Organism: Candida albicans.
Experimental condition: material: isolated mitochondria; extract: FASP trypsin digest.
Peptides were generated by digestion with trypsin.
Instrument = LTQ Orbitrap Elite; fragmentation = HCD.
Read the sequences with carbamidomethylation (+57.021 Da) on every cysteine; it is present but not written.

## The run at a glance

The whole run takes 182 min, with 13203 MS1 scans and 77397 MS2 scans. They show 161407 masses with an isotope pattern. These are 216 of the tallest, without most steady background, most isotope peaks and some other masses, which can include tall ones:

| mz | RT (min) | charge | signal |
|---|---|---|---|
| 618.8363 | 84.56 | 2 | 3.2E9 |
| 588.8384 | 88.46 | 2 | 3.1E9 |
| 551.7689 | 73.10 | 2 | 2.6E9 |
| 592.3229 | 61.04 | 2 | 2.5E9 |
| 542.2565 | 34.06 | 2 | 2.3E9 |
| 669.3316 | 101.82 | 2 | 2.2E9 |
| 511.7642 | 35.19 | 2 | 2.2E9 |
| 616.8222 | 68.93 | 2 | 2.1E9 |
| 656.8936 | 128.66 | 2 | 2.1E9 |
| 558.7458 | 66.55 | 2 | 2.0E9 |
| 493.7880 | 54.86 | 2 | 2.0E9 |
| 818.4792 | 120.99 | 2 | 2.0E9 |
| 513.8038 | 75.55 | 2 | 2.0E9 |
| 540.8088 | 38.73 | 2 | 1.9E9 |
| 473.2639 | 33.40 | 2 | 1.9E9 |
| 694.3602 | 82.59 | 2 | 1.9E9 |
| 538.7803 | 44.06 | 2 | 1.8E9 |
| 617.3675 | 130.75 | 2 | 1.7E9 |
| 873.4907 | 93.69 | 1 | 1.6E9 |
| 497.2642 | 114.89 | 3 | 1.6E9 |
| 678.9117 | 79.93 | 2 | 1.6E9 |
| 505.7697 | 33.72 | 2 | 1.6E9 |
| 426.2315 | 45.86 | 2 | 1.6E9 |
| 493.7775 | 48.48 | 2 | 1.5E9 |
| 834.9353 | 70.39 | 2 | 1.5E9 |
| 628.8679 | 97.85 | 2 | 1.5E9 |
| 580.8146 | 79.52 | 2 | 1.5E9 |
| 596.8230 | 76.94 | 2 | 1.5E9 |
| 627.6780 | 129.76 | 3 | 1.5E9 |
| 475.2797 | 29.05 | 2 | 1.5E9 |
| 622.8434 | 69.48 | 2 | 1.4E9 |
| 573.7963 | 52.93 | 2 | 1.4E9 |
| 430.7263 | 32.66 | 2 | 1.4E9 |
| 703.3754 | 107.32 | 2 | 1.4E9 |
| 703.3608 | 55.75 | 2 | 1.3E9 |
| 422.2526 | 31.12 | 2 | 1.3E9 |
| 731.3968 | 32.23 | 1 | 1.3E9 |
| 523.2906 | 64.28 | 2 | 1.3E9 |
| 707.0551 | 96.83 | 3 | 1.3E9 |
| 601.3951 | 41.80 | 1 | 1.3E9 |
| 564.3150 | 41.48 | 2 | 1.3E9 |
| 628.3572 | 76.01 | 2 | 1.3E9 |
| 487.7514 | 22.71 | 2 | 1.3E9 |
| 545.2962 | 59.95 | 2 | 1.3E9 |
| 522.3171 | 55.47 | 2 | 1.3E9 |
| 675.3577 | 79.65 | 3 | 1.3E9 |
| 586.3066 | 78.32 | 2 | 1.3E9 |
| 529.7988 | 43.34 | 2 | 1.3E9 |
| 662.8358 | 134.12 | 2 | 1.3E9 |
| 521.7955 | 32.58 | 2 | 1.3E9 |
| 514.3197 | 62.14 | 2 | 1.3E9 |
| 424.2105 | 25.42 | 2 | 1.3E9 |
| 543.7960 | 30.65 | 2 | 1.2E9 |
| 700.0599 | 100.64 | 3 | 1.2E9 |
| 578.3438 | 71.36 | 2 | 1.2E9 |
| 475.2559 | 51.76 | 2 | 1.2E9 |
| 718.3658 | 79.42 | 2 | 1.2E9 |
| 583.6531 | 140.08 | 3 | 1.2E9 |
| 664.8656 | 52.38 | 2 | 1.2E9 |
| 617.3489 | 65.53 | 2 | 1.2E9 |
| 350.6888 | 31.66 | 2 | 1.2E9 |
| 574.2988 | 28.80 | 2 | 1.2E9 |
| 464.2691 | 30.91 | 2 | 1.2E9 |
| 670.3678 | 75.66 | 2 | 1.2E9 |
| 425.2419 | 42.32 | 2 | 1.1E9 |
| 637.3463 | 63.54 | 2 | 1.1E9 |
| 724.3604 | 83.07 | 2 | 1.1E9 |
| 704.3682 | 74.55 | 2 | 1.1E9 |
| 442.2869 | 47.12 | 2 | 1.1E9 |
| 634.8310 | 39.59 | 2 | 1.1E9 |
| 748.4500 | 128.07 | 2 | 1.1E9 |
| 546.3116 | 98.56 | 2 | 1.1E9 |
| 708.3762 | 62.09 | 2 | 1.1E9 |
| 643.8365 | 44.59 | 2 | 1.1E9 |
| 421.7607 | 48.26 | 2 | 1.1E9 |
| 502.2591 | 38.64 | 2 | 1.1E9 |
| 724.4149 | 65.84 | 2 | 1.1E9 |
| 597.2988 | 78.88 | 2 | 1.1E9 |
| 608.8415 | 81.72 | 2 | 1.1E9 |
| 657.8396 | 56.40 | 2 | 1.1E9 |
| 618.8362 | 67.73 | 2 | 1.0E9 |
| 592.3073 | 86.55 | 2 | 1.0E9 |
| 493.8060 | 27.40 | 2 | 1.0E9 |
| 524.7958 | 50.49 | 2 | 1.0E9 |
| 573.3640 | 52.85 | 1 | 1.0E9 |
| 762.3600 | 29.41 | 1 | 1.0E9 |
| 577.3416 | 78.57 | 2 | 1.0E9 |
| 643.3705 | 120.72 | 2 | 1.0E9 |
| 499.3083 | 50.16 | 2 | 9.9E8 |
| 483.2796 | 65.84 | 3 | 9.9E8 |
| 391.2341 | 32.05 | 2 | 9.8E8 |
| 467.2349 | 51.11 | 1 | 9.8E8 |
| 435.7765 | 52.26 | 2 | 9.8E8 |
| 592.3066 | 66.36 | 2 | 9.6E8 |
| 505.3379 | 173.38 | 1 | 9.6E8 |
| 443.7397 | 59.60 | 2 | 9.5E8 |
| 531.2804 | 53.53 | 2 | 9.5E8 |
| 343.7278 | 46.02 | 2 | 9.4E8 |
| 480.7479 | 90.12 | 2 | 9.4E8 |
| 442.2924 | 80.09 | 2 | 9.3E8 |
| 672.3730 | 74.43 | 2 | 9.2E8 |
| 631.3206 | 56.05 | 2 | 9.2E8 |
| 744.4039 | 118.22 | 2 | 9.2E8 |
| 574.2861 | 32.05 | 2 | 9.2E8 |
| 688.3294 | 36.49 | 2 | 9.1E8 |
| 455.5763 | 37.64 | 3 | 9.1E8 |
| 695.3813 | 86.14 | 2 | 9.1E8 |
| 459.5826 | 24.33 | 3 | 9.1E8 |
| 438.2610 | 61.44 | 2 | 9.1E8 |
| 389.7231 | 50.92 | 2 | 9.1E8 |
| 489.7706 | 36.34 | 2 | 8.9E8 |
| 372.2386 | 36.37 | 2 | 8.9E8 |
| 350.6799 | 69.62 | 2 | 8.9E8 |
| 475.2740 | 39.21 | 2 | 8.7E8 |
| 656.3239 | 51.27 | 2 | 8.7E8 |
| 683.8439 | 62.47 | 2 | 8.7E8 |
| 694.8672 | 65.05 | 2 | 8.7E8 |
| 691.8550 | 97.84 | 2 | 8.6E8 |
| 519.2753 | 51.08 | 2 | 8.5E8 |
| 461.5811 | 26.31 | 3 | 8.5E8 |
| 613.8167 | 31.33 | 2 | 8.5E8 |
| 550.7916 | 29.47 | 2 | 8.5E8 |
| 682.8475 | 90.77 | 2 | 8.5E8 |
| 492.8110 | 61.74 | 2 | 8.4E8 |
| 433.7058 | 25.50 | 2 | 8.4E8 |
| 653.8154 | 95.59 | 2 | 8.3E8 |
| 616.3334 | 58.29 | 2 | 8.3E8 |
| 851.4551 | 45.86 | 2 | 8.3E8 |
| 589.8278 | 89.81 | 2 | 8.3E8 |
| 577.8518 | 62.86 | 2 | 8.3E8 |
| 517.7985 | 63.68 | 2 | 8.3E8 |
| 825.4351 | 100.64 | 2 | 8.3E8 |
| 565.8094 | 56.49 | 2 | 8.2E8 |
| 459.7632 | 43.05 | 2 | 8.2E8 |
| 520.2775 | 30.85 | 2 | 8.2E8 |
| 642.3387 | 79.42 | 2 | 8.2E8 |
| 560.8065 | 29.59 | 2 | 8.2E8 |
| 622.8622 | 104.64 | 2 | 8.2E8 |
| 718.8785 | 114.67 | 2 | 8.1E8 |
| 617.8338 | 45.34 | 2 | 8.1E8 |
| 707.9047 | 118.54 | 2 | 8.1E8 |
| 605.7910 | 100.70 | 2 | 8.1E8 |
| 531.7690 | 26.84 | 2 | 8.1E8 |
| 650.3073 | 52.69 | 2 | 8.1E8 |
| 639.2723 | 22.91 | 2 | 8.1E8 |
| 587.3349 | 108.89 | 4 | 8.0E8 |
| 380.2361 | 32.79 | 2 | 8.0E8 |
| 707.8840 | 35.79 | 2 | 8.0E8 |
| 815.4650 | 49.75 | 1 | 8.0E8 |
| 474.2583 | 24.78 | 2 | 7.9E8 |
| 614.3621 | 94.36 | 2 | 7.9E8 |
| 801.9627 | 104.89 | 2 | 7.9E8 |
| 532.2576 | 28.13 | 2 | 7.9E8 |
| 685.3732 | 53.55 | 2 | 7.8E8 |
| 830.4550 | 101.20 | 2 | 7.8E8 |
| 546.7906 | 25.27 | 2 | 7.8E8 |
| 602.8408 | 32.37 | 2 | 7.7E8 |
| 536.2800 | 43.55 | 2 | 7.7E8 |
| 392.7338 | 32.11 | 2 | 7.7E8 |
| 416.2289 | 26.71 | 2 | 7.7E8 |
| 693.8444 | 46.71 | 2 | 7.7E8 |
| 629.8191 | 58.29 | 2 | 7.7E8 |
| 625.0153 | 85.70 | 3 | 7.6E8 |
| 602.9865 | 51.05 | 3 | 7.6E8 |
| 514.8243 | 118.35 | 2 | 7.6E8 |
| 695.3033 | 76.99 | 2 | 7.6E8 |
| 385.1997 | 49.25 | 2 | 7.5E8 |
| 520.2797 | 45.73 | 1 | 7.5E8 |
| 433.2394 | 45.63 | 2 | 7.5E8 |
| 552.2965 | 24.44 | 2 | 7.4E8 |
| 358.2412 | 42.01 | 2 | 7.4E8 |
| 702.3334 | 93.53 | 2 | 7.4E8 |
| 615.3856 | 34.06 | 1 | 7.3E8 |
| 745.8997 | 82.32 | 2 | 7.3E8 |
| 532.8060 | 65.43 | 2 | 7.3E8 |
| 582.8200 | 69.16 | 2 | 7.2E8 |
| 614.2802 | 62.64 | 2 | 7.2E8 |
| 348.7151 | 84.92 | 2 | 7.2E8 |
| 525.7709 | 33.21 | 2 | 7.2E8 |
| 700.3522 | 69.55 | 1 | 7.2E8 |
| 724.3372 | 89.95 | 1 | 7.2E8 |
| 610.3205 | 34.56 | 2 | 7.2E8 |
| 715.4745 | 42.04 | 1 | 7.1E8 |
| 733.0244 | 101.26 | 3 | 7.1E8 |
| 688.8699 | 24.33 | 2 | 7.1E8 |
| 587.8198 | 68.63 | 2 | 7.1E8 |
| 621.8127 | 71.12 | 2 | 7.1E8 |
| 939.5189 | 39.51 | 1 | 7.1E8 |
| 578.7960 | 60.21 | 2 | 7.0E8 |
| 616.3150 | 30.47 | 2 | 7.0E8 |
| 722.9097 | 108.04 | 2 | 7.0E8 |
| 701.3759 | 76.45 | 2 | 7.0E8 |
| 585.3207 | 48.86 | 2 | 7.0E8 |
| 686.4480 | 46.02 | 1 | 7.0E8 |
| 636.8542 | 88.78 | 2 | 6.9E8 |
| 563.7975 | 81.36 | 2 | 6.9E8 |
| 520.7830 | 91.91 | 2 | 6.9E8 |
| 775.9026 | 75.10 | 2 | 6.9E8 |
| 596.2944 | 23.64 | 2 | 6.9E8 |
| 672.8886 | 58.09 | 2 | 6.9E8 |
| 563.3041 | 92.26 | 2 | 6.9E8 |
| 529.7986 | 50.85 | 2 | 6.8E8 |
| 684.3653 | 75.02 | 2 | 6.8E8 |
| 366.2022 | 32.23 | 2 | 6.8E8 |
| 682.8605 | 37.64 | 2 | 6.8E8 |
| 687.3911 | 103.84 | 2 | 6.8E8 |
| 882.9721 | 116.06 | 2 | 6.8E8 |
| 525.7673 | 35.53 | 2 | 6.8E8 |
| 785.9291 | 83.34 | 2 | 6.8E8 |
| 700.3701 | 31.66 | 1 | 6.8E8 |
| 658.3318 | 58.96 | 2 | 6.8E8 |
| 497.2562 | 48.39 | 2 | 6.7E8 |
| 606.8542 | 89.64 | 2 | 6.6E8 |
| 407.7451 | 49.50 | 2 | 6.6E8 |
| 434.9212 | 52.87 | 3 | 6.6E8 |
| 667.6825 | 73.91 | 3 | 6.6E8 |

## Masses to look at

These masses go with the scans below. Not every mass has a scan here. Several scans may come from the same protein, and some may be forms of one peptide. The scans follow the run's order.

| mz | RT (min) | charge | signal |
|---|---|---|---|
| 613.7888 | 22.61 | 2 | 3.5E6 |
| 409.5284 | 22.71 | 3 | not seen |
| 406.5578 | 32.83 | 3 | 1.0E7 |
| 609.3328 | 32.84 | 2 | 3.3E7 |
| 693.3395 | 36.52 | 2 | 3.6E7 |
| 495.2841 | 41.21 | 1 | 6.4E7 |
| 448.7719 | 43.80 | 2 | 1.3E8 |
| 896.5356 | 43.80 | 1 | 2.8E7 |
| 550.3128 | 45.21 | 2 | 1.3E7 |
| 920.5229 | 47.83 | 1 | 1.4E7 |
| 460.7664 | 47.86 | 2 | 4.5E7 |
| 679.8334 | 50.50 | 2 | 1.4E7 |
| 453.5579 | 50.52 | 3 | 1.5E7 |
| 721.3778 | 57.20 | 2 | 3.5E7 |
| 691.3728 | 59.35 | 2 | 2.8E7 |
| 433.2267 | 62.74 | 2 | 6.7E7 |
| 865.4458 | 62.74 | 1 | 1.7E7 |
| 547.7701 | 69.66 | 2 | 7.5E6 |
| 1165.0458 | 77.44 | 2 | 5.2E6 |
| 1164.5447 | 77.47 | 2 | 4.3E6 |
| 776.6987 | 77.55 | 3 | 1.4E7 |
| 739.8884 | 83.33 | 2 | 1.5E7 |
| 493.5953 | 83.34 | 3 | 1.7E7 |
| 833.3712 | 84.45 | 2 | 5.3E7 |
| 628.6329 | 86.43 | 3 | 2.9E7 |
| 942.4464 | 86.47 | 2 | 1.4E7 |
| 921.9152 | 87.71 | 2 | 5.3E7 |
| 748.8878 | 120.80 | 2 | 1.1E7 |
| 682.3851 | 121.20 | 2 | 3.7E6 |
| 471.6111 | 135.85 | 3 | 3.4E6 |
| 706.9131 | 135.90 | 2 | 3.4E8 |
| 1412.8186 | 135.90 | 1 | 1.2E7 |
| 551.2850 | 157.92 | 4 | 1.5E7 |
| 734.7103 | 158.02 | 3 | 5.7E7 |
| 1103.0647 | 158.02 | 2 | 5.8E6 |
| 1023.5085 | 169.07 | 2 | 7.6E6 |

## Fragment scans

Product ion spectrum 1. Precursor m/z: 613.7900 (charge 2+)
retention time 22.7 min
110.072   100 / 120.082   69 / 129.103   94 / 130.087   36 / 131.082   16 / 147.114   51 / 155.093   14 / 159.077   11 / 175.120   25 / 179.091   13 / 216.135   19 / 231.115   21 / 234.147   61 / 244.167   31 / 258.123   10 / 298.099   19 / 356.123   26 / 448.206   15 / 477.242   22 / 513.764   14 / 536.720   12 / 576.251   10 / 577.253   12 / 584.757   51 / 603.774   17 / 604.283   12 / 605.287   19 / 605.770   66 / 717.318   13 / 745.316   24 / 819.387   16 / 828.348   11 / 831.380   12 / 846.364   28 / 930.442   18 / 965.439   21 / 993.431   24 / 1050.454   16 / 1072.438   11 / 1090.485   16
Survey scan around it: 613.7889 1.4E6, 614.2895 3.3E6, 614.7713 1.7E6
Candidates:
#1 ASDDRAETFSK - 0.99
Protein: Sec63 complex subunit (CAALFM_C404440WA, Q5A647)
Fragment assignments:
* 120.082 = F immonium
* 129.103 = y1-H2O+
* 130.087 = y1-NH3+
* 131.082 = a2+
* 147.114 = y1+
* 159.077 = b2+
* 216.135 = y2-H2O+
* 234.147 = y2+
* 477.242 = y8++
* 717.318 = a7+
* 745.316 = b7+
* 828.348 = b8-H2O+
* 846.364 = b8+
* 965.439 = a9+
* 993.431 = b9+

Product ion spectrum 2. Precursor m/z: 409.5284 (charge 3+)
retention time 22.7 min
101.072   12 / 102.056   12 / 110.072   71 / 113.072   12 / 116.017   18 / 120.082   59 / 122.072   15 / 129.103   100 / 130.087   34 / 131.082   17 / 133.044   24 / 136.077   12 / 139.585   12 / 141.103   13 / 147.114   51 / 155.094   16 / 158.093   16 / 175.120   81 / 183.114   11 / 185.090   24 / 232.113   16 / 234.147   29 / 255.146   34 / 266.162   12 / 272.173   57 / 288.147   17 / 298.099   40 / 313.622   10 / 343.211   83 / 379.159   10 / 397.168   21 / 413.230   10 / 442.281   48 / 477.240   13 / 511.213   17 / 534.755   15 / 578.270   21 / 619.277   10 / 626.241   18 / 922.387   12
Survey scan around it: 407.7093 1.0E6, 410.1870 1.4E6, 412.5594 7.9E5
The same neutral mass as scan 1, in a different charge state and at about the same time. Recurring here: that scan's y1+, y2+ and y8++.
Candidates:
#1 ASDDRAETFSK - 0.99
Protein: Sec63 complex subunit (CAALFM_C404440WA, Q5A647)
Fragment assignments:
* 102.056 = E immonium
* 120.082 = F immonium
* 129.103 = y1-H2O+
* 130.087 = y1-NH3+
* 131.082 = a2+
* 147.114 = y1+
* 234.147 = y2+
* 477.240 = y8++
* 534.755 = y9++
* 578.270 = y10++

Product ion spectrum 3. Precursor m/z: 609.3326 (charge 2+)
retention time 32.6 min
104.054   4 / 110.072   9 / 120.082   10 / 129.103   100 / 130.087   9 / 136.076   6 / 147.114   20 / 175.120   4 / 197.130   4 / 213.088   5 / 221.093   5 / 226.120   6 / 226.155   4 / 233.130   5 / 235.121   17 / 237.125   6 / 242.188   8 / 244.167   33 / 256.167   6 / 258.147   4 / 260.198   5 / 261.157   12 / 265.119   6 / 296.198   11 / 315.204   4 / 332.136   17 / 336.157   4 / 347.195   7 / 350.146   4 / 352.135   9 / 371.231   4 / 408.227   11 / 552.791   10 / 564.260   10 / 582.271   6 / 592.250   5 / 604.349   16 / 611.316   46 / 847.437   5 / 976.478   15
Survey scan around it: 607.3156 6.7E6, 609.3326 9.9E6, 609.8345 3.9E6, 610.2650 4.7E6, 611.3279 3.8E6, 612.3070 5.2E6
Candidates:
#1 LKENEPVFNK - 0.99
Protein: Sec63 complex subunit (CAALFM_C404440WA, Q5A647)
Fragment assignments:
* 120.082 = F immonium
* 129.103 = y1-H2O+
* 130.087 = y1-NH3+
* 147.114 = y1+
* 242.188 = b2+
* 261.157 = y2+
* 371.231 = b3+
* 408.227 = y3+
* 552.791 = y9++
* 604.349 = y5+
* 847.437 = y7+
* 976.478 = y8+

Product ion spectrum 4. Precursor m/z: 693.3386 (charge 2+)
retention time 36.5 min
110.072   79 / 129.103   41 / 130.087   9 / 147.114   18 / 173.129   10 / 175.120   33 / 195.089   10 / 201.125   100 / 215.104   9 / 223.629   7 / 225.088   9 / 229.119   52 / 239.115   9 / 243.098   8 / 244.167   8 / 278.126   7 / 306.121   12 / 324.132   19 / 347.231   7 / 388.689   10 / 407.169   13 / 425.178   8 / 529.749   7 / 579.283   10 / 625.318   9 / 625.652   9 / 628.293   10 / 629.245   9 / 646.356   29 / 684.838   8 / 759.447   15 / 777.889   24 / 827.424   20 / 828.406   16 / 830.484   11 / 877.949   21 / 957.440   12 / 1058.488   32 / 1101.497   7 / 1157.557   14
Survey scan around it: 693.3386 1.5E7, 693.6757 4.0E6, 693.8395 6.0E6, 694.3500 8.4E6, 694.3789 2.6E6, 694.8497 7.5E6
Candidates:
#1 DIVTECETYKK - 0.99
Protein: Sec63 complex subunit (CAALFM_C404440WA, Q5A647)
Fragment assignments:
* 129.103 = y1-H2O+
* 130.087 = y1-NH3+
* 147.114 = y1+
* 201.125 = a2+
* 229.119 = b2+
* 529.749 = y8++
* 579.283 = y9++
* 957.440 = y7+
* 1058.488 = y8+
* 1157.557 = y9+

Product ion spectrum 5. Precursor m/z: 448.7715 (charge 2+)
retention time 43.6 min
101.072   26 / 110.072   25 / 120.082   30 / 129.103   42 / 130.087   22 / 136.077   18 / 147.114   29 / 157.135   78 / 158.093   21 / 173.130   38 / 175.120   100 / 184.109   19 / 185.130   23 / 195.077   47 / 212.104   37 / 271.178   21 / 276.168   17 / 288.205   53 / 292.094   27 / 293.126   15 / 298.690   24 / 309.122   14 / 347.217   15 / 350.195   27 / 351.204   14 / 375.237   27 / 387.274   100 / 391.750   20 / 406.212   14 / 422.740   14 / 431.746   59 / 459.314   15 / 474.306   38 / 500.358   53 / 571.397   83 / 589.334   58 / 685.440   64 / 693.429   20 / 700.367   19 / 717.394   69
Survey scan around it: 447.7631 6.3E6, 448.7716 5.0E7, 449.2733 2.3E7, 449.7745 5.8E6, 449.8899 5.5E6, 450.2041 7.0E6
Candidates:
#1 NPNAIVLR - 0.99
Protein: Large ribosomal subunit protein mL50 (CAALFM_C112280CA, Q5A3N5)
Fragment assignments:
* 157.135 = int. AI-CO
* 158.093 = y1-NH3+
* 175.120 = y1+
* 184.109 = a2+
* 185.130 = int. AI
* 195.077 = b2-NH3+
* 212.104 = b2+
* 271.178 = y2-NH3+
* 288.205 = y2+
* 309.122 = b3-NH3+
* 387.274 = y3+
* 391.750 = y7++
* 500.358 = y4+
* 571.397 = y5+
* 685.440 = y6+

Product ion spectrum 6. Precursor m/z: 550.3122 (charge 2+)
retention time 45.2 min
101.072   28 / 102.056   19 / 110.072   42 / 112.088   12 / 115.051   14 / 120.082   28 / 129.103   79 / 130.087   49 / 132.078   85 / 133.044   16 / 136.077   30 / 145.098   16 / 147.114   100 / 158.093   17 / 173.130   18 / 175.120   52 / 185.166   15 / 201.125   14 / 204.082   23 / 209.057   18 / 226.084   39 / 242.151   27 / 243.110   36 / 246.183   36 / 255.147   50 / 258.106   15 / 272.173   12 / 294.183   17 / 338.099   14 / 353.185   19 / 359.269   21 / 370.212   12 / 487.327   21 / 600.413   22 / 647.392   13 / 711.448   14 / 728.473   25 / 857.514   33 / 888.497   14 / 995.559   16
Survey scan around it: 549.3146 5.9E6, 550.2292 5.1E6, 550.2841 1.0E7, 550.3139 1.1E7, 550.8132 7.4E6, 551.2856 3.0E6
Candidates:
#1 NQEQLQIVK - 0.99
Protein: Prefoldin subunit 3 (CAALFM_C305120CA, A0A1D8PK48)
Fragment assignments:
* 101.072 = Q immonium
* 102.056 = E immonium
* 129.103 = y1-H2O+
* 130.087 = y1-NH3+
* 147.114 = y1+
* 226.084 = b2-NH3+
* 243.110 = b2+
* 246.183 = y2+
* 359.269 = y3+
* 370.212 = int. QLQ
* 487.327 = y4+
* 600.413 = y5+
* 711.448 = y6-NH3+
* 728.473 = y6+
* 857.514 = y7+

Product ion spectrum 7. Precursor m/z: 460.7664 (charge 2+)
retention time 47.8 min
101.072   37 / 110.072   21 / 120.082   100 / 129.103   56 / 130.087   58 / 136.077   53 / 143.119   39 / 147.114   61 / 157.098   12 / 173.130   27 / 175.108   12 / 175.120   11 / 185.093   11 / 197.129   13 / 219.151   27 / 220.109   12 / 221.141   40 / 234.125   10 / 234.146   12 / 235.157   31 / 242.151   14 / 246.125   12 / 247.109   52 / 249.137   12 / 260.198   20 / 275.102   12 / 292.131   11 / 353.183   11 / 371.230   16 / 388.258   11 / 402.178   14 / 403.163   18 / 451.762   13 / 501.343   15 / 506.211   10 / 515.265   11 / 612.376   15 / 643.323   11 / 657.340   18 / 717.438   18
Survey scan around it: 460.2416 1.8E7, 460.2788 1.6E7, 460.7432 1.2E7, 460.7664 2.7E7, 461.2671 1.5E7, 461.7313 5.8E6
Candidates:
#1 QYQIQIK - 0.99
Protein: Sec63 complex subunit (CAALFM_C404440WA, Q5A647)
Fragment assignments:
* 101.072 = a1+
* 129.103 = y1-H2O+
* 130.087 = y1-NH3+
* 136.077 = Y immonium
* 147.114 = y1+
* 260.198 = y2+
* 275.102 = b2-NH3+
* 292.131 = b2+
* 371.230 = y3-NH3+
* 388.258 = y3+
* 402.178 = b3-H2O+
* 403.163 = b3-NH3+
* 451.762 = p-H2O++
* 501.343 = y4+
* 515.265 = b4-H2O+
* 612.376 = y5-NH3+
* 643.323 = b5-H2O+

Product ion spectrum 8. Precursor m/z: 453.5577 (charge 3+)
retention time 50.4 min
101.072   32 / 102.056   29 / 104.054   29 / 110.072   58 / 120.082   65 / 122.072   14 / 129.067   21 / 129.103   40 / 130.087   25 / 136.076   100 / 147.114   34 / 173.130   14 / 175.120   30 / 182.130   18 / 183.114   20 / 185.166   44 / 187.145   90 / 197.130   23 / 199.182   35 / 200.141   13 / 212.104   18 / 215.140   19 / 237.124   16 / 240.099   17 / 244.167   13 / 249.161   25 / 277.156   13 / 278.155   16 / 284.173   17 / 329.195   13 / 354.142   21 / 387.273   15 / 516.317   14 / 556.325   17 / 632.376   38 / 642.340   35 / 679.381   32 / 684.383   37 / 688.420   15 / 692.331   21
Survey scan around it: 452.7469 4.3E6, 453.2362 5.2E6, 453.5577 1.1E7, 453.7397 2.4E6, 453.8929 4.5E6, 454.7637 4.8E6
Candidates:
#1 TIEQNMPNFHK - 0.75
Protein: Large ribosomal subunit protein mL50 (CAALFM_C112280CA, Q5A3N5), if the peptide is right
Fragment assignments:
* 101.072 = Q immonium
* 102.056 = E immonium
* 104.054 = M immonium
* 110.072 = H immonium
* 120.082 = F immonium
* 129.103 = y1-H2O+
* 130.087 = y1-NH3+
* 147.114 = y1+
* 187.145 = a2+
* 197.130 = b2-H2O+
* 215.140 = b2+
* 284.173 = y2+
* 642.340 = y5+

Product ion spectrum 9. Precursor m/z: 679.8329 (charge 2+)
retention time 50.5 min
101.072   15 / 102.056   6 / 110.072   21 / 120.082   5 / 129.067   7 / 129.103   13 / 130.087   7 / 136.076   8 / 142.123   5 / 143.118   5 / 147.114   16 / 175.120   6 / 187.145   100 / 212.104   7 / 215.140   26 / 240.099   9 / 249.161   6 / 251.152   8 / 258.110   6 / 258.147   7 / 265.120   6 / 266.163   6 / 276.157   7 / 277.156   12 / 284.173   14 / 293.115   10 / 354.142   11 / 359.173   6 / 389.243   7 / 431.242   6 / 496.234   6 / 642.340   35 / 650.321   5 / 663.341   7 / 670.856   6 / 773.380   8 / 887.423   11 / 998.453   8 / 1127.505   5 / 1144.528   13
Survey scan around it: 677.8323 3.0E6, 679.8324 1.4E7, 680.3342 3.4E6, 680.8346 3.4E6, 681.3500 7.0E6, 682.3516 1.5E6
Candidates:
#1 TIEQNMPNFHK - 0.99
Protein: Large ribosomal subunit protein mL50 (CAALFM_C112280CA, Q5A3N5)
Fragment assignments:
* 101.072 = Q immonium
* 102.056 = E immonium
* 110.072 = H immonium
* 120.082 = F immonium
* 129.103 = y1-H2O+
* 130.087 = y1-NH3+
* 147.114 = y1+
* 187.145 = a2+
* 212.104 = int. PN
* 215.140 = b2+
* 240.099 = int. EQ-H2O
* 258.110 = int. EQ
* 266.163 = y2-H2O+
* 284.173 = y2+
* 359.173 = int. PNF
* 431.242 = y3+
* 496.234 = int. PNFH
* 642.340 = y5+
* 773.380 = y6+
* 887.423 = y7+
* 998.453 = y8-NH3+
* 1127.505 = y9-NH3+
* 1144.528 = y9+

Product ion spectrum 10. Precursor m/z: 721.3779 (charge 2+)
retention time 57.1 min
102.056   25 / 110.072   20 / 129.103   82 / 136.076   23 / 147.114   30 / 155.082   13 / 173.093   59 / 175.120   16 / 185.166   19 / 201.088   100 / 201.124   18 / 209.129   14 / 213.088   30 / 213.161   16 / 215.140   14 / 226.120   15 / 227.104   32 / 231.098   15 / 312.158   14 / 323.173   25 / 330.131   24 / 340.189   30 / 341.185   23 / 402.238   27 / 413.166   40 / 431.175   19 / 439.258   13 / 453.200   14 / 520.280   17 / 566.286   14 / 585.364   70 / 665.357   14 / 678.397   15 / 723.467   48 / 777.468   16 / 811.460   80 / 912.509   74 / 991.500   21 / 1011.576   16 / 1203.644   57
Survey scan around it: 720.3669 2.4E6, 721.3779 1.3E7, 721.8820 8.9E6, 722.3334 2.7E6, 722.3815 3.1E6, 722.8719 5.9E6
Candidates:
#1 AEETVTPEPEIVK - 0.99
Protein: Sec63 complex subunit (CAALFM_C404440WA, Q5A647)
Fragment assignments:
* 102.056 = E immonium
* 129.103 = y1-H2O+
* 147.114 = y1+
* 173.093 = a2+
* 185.166 = int. IV-CO
* 201.088 = b2+
* 201.124 = int. TV
* 213.088 = int. ET-H2O
* 213.161 = int. IV
* 227.104 = int. PE
* 231.098 = int. ET
* 330.131 = b3+
* 340.189 = int. PEI
* 413.166 = b4-H2O+
* 431.175 = b4+
* 439.258 = int. PEIV
* 453.200 = int. PEPE
* 566.286 = int. PEPEI
* 585.364 = y5+
* 665.357 = int. PEPEIV
* 811.460 = y7+
* 912.509 = y8+
* 1011.576 = y9+

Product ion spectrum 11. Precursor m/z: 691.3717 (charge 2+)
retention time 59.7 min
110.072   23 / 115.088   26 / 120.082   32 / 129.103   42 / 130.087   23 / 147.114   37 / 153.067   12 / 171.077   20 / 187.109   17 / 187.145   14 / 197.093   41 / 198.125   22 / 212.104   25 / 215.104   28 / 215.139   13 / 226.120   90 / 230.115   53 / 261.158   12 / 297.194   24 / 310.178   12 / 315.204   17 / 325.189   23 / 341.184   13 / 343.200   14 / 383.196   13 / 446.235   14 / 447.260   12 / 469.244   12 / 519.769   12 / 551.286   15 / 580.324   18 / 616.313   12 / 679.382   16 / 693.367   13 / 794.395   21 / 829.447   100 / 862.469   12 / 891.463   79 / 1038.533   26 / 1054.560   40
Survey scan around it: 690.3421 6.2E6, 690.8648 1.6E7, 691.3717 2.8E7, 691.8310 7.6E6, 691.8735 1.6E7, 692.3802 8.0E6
Candidates:
#1 AGTLFPDKQFEK with an M+1 precursor - 0.90
Protein: Complex I-B15 (CAALFM_C209830CA, A0A1D8PIL9)
Fragment assignments:
* 120.082 = F immonium
* 129.103 = y1-H2O+
* 130.087 = y1-NH3+
* 147.114 = y1+
* 212.104 = b3-H2O+
* 230.115 = b3+
* 315.204 = a4+
* 325.189 = b4-H2O+
* 341.184 = int. PDK
* 343.200 = b4+
* 446.235 = y7++
* 469.244 = int. PDKQ
* 519.769 = y8++
* 551.286 = y4+
* 616.313 = int. PDKQF
* 679.382 = y5+
* 891.463 = y7+
* 1038.533 = y8+

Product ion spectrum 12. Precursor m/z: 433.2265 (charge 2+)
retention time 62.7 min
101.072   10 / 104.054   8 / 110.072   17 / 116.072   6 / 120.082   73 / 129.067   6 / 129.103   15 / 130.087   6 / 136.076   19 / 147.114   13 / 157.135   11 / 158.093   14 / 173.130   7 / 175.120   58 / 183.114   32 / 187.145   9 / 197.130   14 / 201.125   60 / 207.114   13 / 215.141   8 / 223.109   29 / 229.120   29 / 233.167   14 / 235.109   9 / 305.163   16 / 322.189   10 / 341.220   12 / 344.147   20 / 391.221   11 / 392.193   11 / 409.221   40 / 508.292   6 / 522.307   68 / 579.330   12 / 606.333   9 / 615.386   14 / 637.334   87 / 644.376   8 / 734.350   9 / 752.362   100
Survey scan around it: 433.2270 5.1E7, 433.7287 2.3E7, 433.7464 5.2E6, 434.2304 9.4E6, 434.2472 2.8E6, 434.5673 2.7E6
Candidates:
#1 LDDLSFR - 0.99
Protein: Large ribosomal subunit protein mL50 (CAALFM_C112280CA, Q5A3N5)
Fragment assignments:
* 120.082 = F immonium
* 158.093 = y1-NH3+
* 175.120 = y1+
* 201.125 = a2+
* 207.114 = int. SF-CO
* 229.120 = b2+
* 235.109 = int. SF
* 305.163 = y2-NH3+
* 322.189 = y2+
* 344.147 = b3+
* 392.193 = y3-NH3+
* 409.221 = y3+
* 522.307 = y4+
* 637.334 = y5+
* 734.350 = y6-H2O+
* 752.362 = y6+

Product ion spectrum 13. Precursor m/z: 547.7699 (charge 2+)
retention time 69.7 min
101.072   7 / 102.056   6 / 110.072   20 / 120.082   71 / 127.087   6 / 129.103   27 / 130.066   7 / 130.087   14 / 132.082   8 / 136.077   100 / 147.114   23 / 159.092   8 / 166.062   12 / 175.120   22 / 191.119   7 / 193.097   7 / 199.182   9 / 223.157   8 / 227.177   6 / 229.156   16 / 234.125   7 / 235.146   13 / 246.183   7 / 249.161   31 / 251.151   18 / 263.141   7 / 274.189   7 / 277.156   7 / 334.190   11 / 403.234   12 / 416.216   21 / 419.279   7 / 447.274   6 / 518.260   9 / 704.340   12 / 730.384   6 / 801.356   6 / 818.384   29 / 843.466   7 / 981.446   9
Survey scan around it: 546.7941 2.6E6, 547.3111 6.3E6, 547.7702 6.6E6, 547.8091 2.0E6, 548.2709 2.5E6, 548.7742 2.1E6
Candidates:
#1 LYNWDVER - 0.99
Protein: Prefoldin subunit 3 (CAALFM_C305120CA, A0A1D8PK48)
Fragment assignments:
* 102.056 = E immonium
* 136.077 = Y immonium
* 159.092 = W immonium
* 175.120 = y1+
* 249.161 = a2+
* 277.156 = b2+
* 403.234 = y3+
* 518.260 = y4+
* 704.340 = y5+
* 801.356 = y6-NH3+
* 818.384 = y6+
* 981.446 = y7+

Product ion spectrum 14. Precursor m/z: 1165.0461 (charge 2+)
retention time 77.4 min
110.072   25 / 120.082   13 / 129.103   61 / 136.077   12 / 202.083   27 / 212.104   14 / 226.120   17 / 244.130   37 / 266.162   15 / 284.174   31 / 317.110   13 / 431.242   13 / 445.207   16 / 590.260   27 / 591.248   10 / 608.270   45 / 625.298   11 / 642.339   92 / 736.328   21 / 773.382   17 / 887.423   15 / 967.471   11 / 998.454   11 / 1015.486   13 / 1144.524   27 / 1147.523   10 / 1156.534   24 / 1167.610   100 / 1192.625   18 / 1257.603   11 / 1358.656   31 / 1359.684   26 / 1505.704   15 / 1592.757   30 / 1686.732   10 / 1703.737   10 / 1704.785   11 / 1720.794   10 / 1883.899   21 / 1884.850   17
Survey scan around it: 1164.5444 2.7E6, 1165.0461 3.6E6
Candidates:
#1 NSDKYQSFTIEQNMPNFHK with an M+1 precursor - 0.99
Protein: Large ribosomal subunit protein mL50 (CAALFM_C112280CA, Q5A3N5)
Fragment assignments:
* 110.072 = H immonium
* 120.082 = F immonium
* 129.103 = y1-H2O+
* 136.077 = Y immonium
* 202.083 = b2+
* 212.104 = int. PN
* 244.130 = int. DK
* 266.162 = y2-H2O+
* 284.174 = y2+
* 317.110 = b3+
* 431.242 = y3+
* 445.207 = b4+
* 590.260 = b5-H2O+
* 591.248 = b5-NH3+
* 608.270 = b5+
* 642.339 = y5+
* 736.328 = b6+
* 773.382 = y6+
* 887.423 = y7+
* 998.454 = y8-NH3+
* 1015.486 = y8+
* 1144.524 = y9+
* 1257.603 = y10+
* 1358.656 = y11+
* 1592.757 = y13+
* 1686.732 = b14+
* 1883.899 = y15+

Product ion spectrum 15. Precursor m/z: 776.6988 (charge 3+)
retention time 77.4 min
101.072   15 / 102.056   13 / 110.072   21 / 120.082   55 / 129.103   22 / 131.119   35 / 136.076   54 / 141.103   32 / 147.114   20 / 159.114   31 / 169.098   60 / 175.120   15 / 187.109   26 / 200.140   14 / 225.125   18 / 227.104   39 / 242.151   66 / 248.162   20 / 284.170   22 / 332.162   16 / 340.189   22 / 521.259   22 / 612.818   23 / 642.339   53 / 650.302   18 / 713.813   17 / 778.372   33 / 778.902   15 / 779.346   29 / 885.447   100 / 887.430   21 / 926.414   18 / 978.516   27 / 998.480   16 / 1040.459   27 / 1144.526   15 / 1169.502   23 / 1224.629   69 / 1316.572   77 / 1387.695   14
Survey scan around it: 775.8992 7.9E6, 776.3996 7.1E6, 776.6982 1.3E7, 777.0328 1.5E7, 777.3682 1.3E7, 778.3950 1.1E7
Against scan 9, this peptide measures about 969.42 Da heavier. Shared peaks include that scan's y1+, y2+, y5+, y7+ and y9+.
Candidates:
#1 NSDKYQSFTIEQNMPNFHK - 0.90
Protein: Large ribosomal subunit protein mL50 (CAALFM_C112280CA, Q5A3N5)
Fragment assignments:
* 101.072 = Q immonium
* 102.056 = E immonium
* 110.072 = H immonium
* 120.082 = F immonium
* 129.103 = y1-H2O+
* 136.076 = Y immonium
* 147.114 = y1+
* 284.170 = y2+
* 642.339 = y5+
* 887.430 = y7+
* 1144.526 = y9+

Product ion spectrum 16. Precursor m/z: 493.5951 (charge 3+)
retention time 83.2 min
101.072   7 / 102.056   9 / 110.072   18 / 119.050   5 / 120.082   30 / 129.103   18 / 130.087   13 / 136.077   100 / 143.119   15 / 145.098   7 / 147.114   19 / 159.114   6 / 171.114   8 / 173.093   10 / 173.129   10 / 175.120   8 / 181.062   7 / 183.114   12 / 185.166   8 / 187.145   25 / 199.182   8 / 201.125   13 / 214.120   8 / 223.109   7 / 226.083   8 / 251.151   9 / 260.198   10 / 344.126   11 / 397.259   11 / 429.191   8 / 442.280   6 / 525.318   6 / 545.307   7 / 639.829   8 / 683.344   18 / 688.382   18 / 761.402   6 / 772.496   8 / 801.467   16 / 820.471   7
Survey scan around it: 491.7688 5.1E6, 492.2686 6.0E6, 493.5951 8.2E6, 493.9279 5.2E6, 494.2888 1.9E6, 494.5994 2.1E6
Candidates:
#1 ENYTAVLYQHLK - 0.99
Protein: Sec63 complex subunit (CAALFM_C404440WA, Q5A647)
Fragment assignments:
* 101.072 = Q immonium
* 102.056 = a1+
* 110.072 = H immonium
* 129.103 = y1-H2O+
* 130.087 = y1-NH3+
* 136.077 = Y immonium
* 143.119 = int. AV-CO
* 145.098 = int. TA-CO
* 147.114 = y1+
* 171.114 = int. AV
* 173.093 = int. TA
* 226.083 = b2-H2O+
* 251.151 = int. HL
* 260.198 = y2+
* 397.259 = y3+
* 429.191 = int. YQH
* 525.318 = y4+
* 688.382 = y5+
* 801.467 = y6+

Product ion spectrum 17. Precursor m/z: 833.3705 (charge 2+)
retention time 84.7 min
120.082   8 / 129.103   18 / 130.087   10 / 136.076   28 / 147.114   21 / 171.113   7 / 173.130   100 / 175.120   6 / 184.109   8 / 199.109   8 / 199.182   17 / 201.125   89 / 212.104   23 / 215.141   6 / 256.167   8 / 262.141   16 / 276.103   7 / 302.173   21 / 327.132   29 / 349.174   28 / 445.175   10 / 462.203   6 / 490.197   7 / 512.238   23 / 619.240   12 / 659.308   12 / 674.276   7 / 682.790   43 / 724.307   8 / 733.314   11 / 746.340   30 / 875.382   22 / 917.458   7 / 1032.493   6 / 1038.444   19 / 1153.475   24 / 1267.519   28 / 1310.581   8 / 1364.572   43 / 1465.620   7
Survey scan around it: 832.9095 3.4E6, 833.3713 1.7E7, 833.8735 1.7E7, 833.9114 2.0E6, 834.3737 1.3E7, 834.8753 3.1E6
Candidates:
#1 SLTPNDYESFYSDK - 0.99
Protein: Large ribosomal subunit protein mL50 (CAALFM_C112280CA, Q5A3N5)
Fragment assignments:
* 120.082 = F immonium
* 129.103 = y1-H2O+
* 130.087 = y1-NH3+
* 136.076 = Y immonium
* 147.114 = y1+
* 171.113 = int. TP-CO
* 173.130 = a2+
* 184.109 = int. PN-CO
* 199.109 = int. TP
* 201.125 = b2+
* 212.104 = int. PN
* 215.141 = int. LT
* 262.141 = y2+
* 302.173 = b3+
* 327.132 = int. PND
* 349.174 = y3+
* 490.197 = int. PNDY
* 512.238 = y4+
* 619.240 = int. PNDYE
* 659.308 = y5+
* 674.276 = y11-NH3++
* 682.790 = y11++
* 724.307 = y12-H2O++
* 733.314 = y12++
* 746.340 = y6+
* 875.382 = y7+
* 1038.444 = y8+
* 1153.475 = y9+
* 1267.519 = y10+
* 1364.572 = y11+
* 1465.620 = y12+

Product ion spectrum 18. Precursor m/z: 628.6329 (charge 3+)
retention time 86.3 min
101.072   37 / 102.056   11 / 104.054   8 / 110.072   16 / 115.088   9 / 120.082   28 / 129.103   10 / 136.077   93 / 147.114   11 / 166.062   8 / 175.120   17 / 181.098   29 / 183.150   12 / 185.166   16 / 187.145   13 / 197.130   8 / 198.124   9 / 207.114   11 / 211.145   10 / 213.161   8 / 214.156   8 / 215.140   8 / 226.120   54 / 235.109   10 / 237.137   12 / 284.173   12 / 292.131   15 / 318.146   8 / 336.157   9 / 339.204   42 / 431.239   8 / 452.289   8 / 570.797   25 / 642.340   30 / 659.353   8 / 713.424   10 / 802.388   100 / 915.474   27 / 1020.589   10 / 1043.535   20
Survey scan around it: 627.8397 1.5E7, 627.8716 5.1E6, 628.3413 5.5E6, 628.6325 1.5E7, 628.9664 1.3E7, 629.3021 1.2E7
Compared with scan 15, this peptide measures about 444.20 Da lighter. Shared peaks include that scan's y1+, y2+ and y5+.
Candidates:
#1 YQSFTIEQNMPNFHK - 0.90
Protein: Large ribosomal subunit protein mL50 (CAALFM_C112280CA, Q5A3N5)
Fragment assignments:
* 101.072 = Q immonium
* 102.056 = E immonium
* 104.054 = M immonium
* 110.072 = H immonium
* 120.082 = F immonium
* 129.103 = y1-H2O+
* 136.077 = Y immonium
* 147.114 = y1+
* 284.173 = y2+
* 292.131 = b2+
* 318.146 = int. SFT-H2O
* 336.157 = int. SFT
* 431.239 = y3+
* 642.340 = y5+
Probably mixed in: LPQLPQSWER [z=2] - y1+ 175.120, b2+ 211.145, b3+ 339.204, b4+ 452.289, y6+ 802.388, y7+ 915.474, y8+ 1043.535

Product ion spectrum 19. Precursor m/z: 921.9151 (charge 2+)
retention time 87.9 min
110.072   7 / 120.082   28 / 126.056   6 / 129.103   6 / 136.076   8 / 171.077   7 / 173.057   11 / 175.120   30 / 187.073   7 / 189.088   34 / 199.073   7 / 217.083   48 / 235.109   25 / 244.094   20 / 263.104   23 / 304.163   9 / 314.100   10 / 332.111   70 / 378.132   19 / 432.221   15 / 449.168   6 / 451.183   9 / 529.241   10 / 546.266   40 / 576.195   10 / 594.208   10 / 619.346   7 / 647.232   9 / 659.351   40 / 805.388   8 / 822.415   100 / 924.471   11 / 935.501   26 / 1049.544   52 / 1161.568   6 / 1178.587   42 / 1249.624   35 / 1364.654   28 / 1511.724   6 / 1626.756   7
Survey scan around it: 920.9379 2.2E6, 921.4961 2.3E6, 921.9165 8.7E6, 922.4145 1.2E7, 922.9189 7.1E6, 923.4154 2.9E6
Candidates:
#1 SEDFDAENIYLNQER - 0.99
Protein: Large ribosomal subunit protein mL50 (CAALFM_C112280CA, Q5A3N5)
Fragment assignments:
* 120.082 = F immonium
* 136.076 = Y immonium
* 175.120 = y1+
* 187.073 = int. DA
* 189.088 = a2+
* 199.073 = b2-H2O+
* 217.083 = b2+
* 235.109 = int. DF-CO
* 244.094 = int. EN
* 263.104 = int. DF
* 304.163 = y2+
* 314.100 = b3-H2O+
* 332.111 = b3+
* 378.132 = int. DFD
* 432.221 = y3+
* 449.168 = int. DFDA
* 529.241 = y4-NH3+
* 546.266 = y4+
* 576.195 = b5-H2O+
* 594.208 = b5+
* 647.232 = b6-H2O+
* 659.351 = y5+
* 805.388 = y6-NH3+
* 822.415 = y6+
* 935.501 = y7+
* 1049.544 = y8+
* 1161.568 = y9-NH3+
* 1178.587 = y9+
* 1249.624 = y10+
* 1364.654 = y11+
* 1511.724 = y12+
* 1626.756 = y13+

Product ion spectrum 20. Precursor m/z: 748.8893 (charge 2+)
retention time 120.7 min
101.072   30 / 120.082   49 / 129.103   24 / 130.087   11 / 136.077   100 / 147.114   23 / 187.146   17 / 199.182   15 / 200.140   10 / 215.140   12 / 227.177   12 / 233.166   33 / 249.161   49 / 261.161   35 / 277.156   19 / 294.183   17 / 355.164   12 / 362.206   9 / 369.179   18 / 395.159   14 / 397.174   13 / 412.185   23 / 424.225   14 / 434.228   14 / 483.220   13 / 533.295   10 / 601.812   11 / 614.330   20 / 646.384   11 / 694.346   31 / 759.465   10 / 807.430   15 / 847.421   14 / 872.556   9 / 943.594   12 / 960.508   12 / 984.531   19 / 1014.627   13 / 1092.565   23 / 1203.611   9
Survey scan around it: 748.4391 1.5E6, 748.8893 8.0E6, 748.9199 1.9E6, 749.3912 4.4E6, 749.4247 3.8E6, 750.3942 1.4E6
Candidates:
#1 LYQN(+0.98)GLIGDDIFK - 0.95
Protein: Sec63 complex subunit (CAALFM_C404440WA, Q5A647)
Fragment assignments:
* 101.072 = Q immonium
* 120.082 = F immonium
* 129.103 = y1-H2O+
* 130.087 = y1-NH3+
* 136.077 = Y immonium
* 147.114 = y1+
* 199.182 = int. LI-CO
* 227.177 = int. LI
* 233.166 = int. IF-CO
* 249.161 = a2+
* 261.161 = int. IF
* 277.156 = b2+
* 294.183 = y2+
* 601.812 = y11-H2O++
* 694.346 = y6+
* 807.430 = y7+
* 960.508 = y9-NH3+
* 1092.565 = y10+

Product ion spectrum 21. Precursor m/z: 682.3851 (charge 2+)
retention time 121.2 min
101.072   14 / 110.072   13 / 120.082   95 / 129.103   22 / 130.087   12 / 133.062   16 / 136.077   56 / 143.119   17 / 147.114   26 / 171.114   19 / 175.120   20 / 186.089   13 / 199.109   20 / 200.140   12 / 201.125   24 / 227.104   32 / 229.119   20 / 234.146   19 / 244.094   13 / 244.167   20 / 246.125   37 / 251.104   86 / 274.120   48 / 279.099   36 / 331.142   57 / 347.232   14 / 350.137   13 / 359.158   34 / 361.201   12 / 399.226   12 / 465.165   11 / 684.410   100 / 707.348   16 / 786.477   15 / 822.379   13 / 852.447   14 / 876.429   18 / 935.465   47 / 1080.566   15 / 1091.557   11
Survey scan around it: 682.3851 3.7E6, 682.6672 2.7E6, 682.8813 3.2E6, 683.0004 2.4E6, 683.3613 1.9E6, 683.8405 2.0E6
Candidates:
#1 LGIDINDYIISK - 0.90
Protein: Large ribosomal subunit protein mL50 (CAALFM_C112280CA, Q5A3N5)
Fragment assignments:
* 129.103 = y1-H2O+
* 130.087 = y1-NH3+
* 136.077 = Y immonium
* 143.119 = a2+
* 147.114 = y1+
* 171.114 = b2+
* 234.146 = y2+
* 347.232 = y3+
* 399.226 = b4+
* 852.447 = y7+
* 1080.566 = y9+

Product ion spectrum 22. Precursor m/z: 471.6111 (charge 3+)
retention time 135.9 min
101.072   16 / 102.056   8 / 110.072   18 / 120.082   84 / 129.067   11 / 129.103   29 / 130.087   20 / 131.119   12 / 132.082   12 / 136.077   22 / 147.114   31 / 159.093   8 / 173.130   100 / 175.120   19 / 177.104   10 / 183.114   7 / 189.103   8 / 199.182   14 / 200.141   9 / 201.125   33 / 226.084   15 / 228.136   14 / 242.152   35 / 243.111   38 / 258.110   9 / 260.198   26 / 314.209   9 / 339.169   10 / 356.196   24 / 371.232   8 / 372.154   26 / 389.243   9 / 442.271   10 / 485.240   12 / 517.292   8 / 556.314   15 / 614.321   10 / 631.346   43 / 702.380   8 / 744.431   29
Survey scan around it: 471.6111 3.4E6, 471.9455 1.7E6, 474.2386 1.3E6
Candidates:
#1 SILQNIINQELK - 0.99
Protein: Large ribosomal subunit protein mL50 (CAALFM_C112280CA, Q5A3N5)
Fragment assignments:
* 101.072 = Q immonium
* 102.056 = E immonium
* 129.103 = y1-H2O+
* 130.087 = y1-NH3+
* 147.114 = y1+
* 173.130 = a2+
* 183.114 = b2-H2O+
* 200.141 = int. NI-CO
* 201.125 = b2+
* 228.136 = int. NI
* 242.152 = int. LQ
* 243.111 = int. QN
* 258.110 = int. QE
* 260.198 = y2+
* 314.209 = b3+
* 356.196 = int. LQN
* 371.232 = y3-H2O+
* 372.154 = int. NQE
* 389.243 = y3+
* 442.271 = b4+
* 485.240 = int. INQE
* 556.314 = b5+
* 614.321 = y5-NH3+
* 631.346 = y5+
* 744.431 = y6+

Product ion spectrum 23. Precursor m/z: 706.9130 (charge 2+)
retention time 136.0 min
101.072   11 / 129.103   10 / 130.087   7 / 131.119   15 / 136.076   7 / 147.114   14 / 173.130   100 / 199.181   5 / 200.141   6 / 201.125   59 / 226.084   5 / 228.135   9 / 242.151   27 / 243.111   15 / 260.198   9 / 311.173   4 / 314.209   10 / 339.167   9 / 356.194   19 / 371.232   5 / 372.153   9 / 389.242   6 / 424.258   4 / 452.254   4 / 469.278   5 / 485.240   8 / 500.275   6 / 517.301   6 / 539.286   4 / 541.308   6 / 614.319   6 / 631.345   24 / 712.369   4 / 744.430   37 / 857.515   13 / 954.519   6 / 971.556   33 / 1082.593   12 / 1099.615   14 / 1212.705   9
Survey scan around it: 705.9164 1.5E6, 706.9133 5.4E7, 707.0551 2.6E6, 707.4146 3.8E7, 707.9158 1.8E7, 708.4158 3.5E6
The same neutral mass as scan 22, in a different charge state and at about the same time. The peaks in common include that scan's b2+, b3+, y1+, y2+, y3+, y5+ and y6+.
Candidates:
#1 SILQNIINQELK - 0.99
Protein: Large ribosomal subunit protein mL50 (CAALFM_C112280CA, Q5A3N5)
Fragment assignments:
* 101.072 = Q immonium
* 129.103 = y1-H2O+
* 130.087 = y1-NH3+
* 147.114 = y1+
* 173.130 = a2+
* 200.141 = int. NI-CO
* 201.125 = b2+
* 228.135 = int. NI
* 242.151 = int. LQ
* 243.111 = int. QN
* 260.198 = y2+
* 314.209 = b3+
* 356.194 = int. LQN
* 371.232 = y3-H2O+
* 372.153 = int. NQE
* 389.242 = y3+
* 424.258 = b4-H2O+
* 469.278 = int. ILQN
* 485.240 = int. INQE
* 500.275 = y4-NH3+
* 517.301 = y4+
* 539.286 = b5-NH3+
* 541.308 = y9-H2O++
* 614.319 = y5-NH3+
* 631.345 = y5+
* 744.430 = y6+
* 857.515 = y7+
* 971.556 = y8+
* 1082.593 = y9-NH3+
* 1099.615 = y9+
* 1212.705 = y10+

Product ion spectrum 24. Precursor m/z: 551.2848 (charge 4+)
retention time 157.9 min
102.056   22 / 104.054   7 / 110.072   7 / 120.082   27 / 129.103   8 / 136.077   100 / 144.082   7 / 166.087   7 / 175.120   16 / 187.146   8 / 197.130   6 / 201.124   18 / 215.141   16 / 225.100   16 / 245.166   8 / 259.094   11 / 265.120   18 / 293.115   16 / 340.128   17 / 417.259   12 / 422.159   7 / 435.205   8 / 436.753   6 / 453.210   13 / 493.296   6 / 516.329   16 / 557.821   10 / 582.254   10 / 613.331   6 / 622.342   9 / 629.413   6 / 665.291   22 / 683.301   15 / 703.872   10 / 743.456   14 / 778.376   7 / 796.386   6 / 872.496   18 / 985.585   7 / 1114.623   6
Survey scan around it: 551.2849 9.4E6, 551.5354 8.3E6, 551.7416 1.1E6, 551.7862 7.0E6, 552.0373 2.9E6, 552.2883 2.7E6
Candidates:
#1 SHDLETLYEEIENLVNKR - 0.99
Protein: Large ribosomal subunit protein mL50 (CAALFM_C112280CA, Q5A3N5)
Fragment assignments:
* 102.056 = E immonium
* 110.072 = H immonium
* 136.077 = Y immonium
* 175.120 = y1+
* 187.146 = int. TL-CO
* 197.130 = int. TL-H2O
* 215.141 = int. TL
* 225.100 = b2+
* 259.094 = int. EE
* 265.120 = int. YE-CO
* 293.115 = int. YE
* 340.128 = b3+
* 417.259 = y3+
* 422.159 = int. YEE
* 435.205 = b4-H2O+
* 436.753 = y7++
* 453.210 = b4+
* 493.296 = y8++
* 516.329 = y4+
* 557.821 = y9++
* 582.254 = b5+
* 613.331 = y10-H2O++
* 622.342 = y10++
* 629.413 = y5+
* 665.291 = b6-H2O+
* 683.301 = b6+
* 703.872 = y11++
* 743.456 = y6+
* 778.376 = b7-H2O+
* 796.386 = b7+
* 872.496 = y7+
* 985.585 = y8+
* 1114.623 = y9+

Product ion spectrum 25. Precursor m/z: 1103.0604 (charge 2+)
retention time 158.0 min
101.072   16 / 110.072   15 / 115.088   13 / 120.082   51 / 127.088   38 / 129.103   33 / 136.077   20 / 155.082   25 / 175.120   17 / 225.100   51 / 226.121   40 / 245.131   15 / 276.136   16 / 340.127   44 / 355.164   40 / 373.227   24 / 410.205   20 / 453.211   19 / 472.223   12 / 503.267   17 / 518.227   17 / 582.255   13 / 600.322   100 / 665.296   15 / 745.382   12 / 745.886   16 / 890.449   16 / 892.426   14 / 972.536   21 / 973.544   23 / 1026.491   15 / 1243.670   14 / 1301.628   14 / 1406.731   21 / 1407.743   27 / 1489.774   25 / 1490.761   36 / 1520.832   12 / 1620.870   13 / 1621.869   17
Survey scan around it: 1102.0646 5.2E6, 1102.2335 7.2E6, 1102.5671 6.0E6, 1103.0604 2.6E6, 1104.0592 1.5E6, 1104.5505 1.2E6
Candidates:
#1 SHDLETLYEEIENLVNKR with an M+3 precursor - 0.90
Protein: Large ribosomal subunit protein mL50 (CAALFM_C112280CA, Q5A3N5)
Fragment assignments:
* 110.072 = H immonium
* 136.077 = Y immonium
* 175.120 = y1+
* 225.100 = b2+
* 340.127 = b3+
* 453.211 = b4+
* 582.255 = b5+
* 665.296 = b6-H2O+
* 1243.670 = y10+
* 1406.731 = y11+
* 1407.743 = y11+ isotope
* 1620.870 = y13+
* 1621.869 = y13+ isotope

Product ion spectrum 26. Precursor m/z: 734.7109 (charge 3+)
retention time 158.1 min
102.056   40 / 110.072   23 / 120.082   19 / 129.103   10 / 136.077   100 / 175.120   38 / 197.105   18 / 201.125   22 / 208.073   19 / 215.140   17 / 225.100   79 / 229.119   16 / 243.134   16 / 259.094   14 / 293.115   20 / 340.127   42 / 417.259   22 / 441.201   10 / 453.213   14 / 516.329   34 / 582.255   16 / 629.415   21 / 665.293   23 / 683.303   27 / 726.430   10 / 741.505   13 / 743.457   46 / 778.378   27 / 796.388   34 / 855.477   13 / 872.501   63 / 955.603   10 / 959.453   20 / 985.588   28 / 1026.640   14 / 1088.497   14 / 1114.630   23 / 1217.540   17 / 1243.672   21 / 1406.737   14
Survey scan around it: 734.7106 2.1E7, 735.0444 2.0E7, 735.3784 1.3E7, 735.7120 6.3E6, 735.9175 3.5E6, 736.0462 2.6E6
Same neutral mass as scan 24, in a different charge state and at about the same time. Recurring here: that scan's y1+, y3+, y4+, y5+, y6+, y7+, y8+ and y9+.
Candidates:
#1 SHDLETLYEEIENLVNKR - 0.99
Protein: Large ribosomal subunit protein mL50 (CAALFM_C112280CA, Q5A3N5)
Fragment assignments:
* 102.056 = E immonium
* 110.072 = H immonium
* 136.077 = Y immonium
* 175.120 = y1+
* 197.105 = a2+
* 201.125 = int. DL-CO
* 215.140 = int. TL
* 225.100 = b2+
* 229.119 = int. DL
* 243.134 = int. LE
* 259.094 = int. EE
* 293.115 = int. YE
* 340.127 = b3+
* 417.259 = y3+
* 453.213 = b4+
* 516.329 = y4+
* 582.255 = b5+
* 629.415 = y5+
* 665.293 = b6-H2O+
* 683.303 = b6+
* 726.430 = y6-NH3+
* 743.457 = y6+
* 778.378 = b7-H2O+
* 796.388 = b7+
* 855.477 = y7-NH3+
* 872.501 = y7+
* 959.453 = b8+
* 985.588 = y8+
* 1088.497 = b9+
* 1114.630 = y9+
* 1217.540 = b10+
* 1243.672 = y10+
* 1406.737 = y11+

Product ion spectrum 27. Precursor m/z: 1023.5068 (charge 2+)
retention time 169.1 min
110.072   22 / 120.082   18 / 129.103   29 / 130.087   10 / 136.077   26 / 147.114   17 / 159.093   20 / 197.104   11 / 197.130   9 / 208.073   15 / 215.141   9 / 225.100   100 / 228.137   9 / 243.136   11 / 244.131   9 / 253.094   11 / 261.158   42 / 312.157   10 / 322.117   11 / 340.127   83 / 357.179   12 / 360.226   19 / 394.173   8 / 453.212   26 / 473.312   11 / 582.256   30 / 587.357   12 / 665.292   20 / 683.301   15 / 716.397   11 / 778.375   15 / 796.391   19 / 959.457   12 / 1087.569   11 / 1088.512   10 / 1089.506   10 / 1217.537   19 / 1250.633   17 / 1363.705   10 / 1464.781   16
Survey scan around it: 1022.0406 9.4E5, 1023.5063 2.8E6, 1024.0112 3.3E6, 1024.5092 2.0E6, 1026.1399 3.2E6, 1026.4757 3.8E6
Relative to scan 24, the neutral mass is about 156.11 Da lighter. Shared peaks include scan 24's b2+, b3+, b4+, b5+, b6+ and b7+. Moved by the same mass: scan 24's y4+ to 360.226 (y3+ here), y5+ to 473.312 (y4+ here), y6+ to 587.357 (y5+ here), y7+ to 716.397 (y6+ here).
Candidates:
#1 SHDLETLYEEIENLVNK - 0.99
Protein: Large ribosomal subunit protein mL50 (CAALFM_C112280CA, Q5A3N5)
Fragment assignments:
* 110.072 = H immonium
* 129.103 = y1-H2O+
* 130.087 = y1-NH3+
* 136.077 = Y immonium
* 147.114 = y1+
* 197.104 = a2+
* 197.130 = int. TL-H2O
* 215.141 = int. TL
* 225.100 = b2+
* 228.137 = int. NL
* 243.136 = int. LE
* 244.131 = y2-NH3+
* 253.094 = int. HD
* 261.158 = y2+
* 322.117 = b3-H2O+
* 340.127 = b3+
* 357.179 = int. IEN
* 360.226 = y3+
* 453.212 = b4+
* 473.312 = y4+
* 582.256 = b5+
* 587.357 = y5+
* 665.292 = b6-H2O+
* 683.301 = b6+
* 716.397 = y6+
* 778.375 = b7-H2O+
* 796.391 = b7+
* 959.457 = b8+
* 1087.569 = y9+
* 1217.537 = b10+
* 1250.633 = y10+
* 1363.705 = y11+
* 1464.781 = y12+

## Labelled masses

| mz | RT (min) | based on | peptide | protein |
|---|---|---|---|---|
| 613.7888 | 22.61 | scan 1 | ASDDRAETFSK | Sec63 complex subunit (Q5A647) |
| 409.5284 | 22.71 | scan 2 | ASDDRAETFSK | Sec63 complex subunit (Q5A647) |
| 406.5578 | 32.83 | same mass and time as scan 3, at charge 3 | LKENEPVFNK | Sec63 complex subunit (Q5A647) |
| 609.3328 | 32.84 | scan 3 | LKENEPVFNK | Sec63 complex subunit (Q5A647) |
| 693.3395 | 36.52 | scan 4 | DIVTECETYKK | Sec63 complex subunit (Q5A647) |
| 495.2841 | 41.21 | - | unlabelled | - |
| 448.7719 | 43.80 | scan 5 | NPNAIVLR | Large ribosomal subunit protein mL50 (Q5A3N5) |
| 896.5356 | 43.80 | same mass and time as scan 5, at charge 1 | NPNAIVLR | Large ribosomal subunit protein mL50 (Q5A3N5) |
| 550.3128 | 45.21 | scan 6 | NQEQLQIVK | Prefoldin subunit 3 (A0A1D8PK48) |
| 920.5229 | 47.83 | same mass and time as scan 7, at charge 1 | QYQIQIK | Sec63 complex subunit (Q5A647) |
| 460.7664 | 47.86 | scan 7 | QYQIQIK | Sec63 complex subunit (Q5A647) |
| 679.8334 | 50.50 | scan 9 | TIEQNMPNFHK | Large ribosomal subunit protein mL50 (Q5A3N5) |
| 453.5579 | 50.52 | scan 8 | TIEQNMPNFHK (uncertain) | Large ribosomal subunit protein mL50 (Q5A3N5), if the peptide is right |
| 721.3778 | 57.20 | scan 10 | AEETVTPEPEIVK | Sec63 complex subunit (Q5A647) |
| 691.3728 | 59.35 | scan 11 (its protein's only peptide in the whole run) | AGTLFPDKQFEK with an M+1 precursor | Complex I-B15 (A0A1D8PIL9) (rests on one peptide) |
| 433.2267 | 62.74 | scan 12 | LDDLSFR | Large ribosomal subunit protein mL50 (Q5A3N5) |
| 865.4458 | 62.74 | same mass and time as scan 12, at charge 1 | LDDLSFR | Large ribosomal subunit protein mL50 (Q5A3N5) |
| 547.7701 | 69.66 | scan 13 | LYNWDVER | Prefoldin subunit 3 (A0A1D8PK48) |
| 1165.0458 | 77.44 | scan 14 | NSDKYQSFTIEQNMPNFHK with an M+1 precursor | Large ribosomal subunit protein mL50 (Q5A3N5) |
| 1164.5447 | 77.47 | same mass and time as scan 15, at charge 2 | NSDKYQSFTIEQNMPNFHK | Large ribosomal subunit protein mL50 (Q5A3N5) |
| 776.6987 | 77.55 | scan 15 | NSDKYQSFTIEQNMPNFHK | Large ribosomal subunit protein mL50 (Q5A3N5) |
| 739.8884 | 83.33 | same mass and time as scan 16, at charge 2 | ENYTAVLYQHLK | Sec63 complex subunit (Q5A647) |
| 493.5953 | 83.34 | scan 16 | ENYTAVLYQHLK | Sec63 complex subunit (Q5A647) |
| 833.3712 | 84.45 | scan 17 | SLTPNDYESFYSDK | Large ribosomal subunit protein mL50 (Q5A3N5) |
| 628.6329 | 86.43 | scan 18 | YQSFTIEQNMPNFHK | Large ribosomal subunit protein mL50 (Q5A3N5) |
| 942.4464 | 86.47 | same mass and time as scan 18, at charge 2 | YQSFTIEQNMPNFHK | Large ribosomal subunit protein mL50 (Q5A3N5) |
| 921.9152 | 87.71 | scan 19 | SEDFDAENIYLNQER | Large ribosomal subunit protein mL50 (Q5A3N5) |
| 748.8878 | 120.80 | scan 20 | LYQN(+0.98)GLIGDDIFK | Sec63 complex subunit (Q5A647) |
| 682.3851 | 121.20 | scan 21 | LGIDINDYIISK | Large ribosomal subunit protein mL50 (Q5A3N5) |
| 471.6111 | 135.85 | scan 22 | SILQNIINQELK | Large ribosomal subunit protein mL50 (Q5A3N5) |
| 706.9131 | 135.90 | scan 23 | SILQNIINQELK | Large ribosomal subunit protein mL50 (Q5A3N5) |
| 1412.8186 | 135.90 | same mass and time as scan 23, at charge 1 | SILQNIINQELK | Large ribosomal subunit protein mL50 (Q5A3N5) |
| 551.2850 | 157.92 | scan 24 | SHDLETLYEEIENLVNKR | Large ribosomal subunit protein mL50 (Q5A3N5) |
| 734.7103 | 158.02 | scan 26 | SHDLETLYEEIENLVNKR | Large ribosomal subunit protein mL50 (Q5A3N5) |
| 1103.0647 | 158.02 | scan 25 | SHDLETLYEEIENLVNKR with an M+3 precursor | Large ribosomal subunit protein mL50 (Q5A3N5) |
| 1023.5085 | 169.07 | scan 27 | SHDLETLYEEIENLVNK | Large ribosomal subunit protein mL50 (Q5A3N5) |

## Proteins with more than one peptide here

- Scans 1, 2, 3, 4, 7, 10, 16 and 20: 7 peptides of Sec63 complex subunit (CAALFM_C404440WA, Q5A647). These scans cover residues 2-14, 55-66, 103-132, 140-150 and 175-185 of its 268 residues.
- Scans 5, 9, 12, 14, 15, 17, 18, 19, 21, 22, 23, 24, 25, 26 and 27: 11 peptides of Large ribosomal subunit protein mL50 (CAALFM_C112280CA, Q5A3N5). These scans cover residues 64-82, 91-116, 135-141, 152-181 and 187-209 of its 232 residues. Scan 8 may belong here too.
- Scans 6 and 13: 2 peptides of Prefoldin subunit 3 (CAALFM_C305120CA, A0A1D8PK48). These scans cover residues 143-151 and 171-178 of its 185 residues.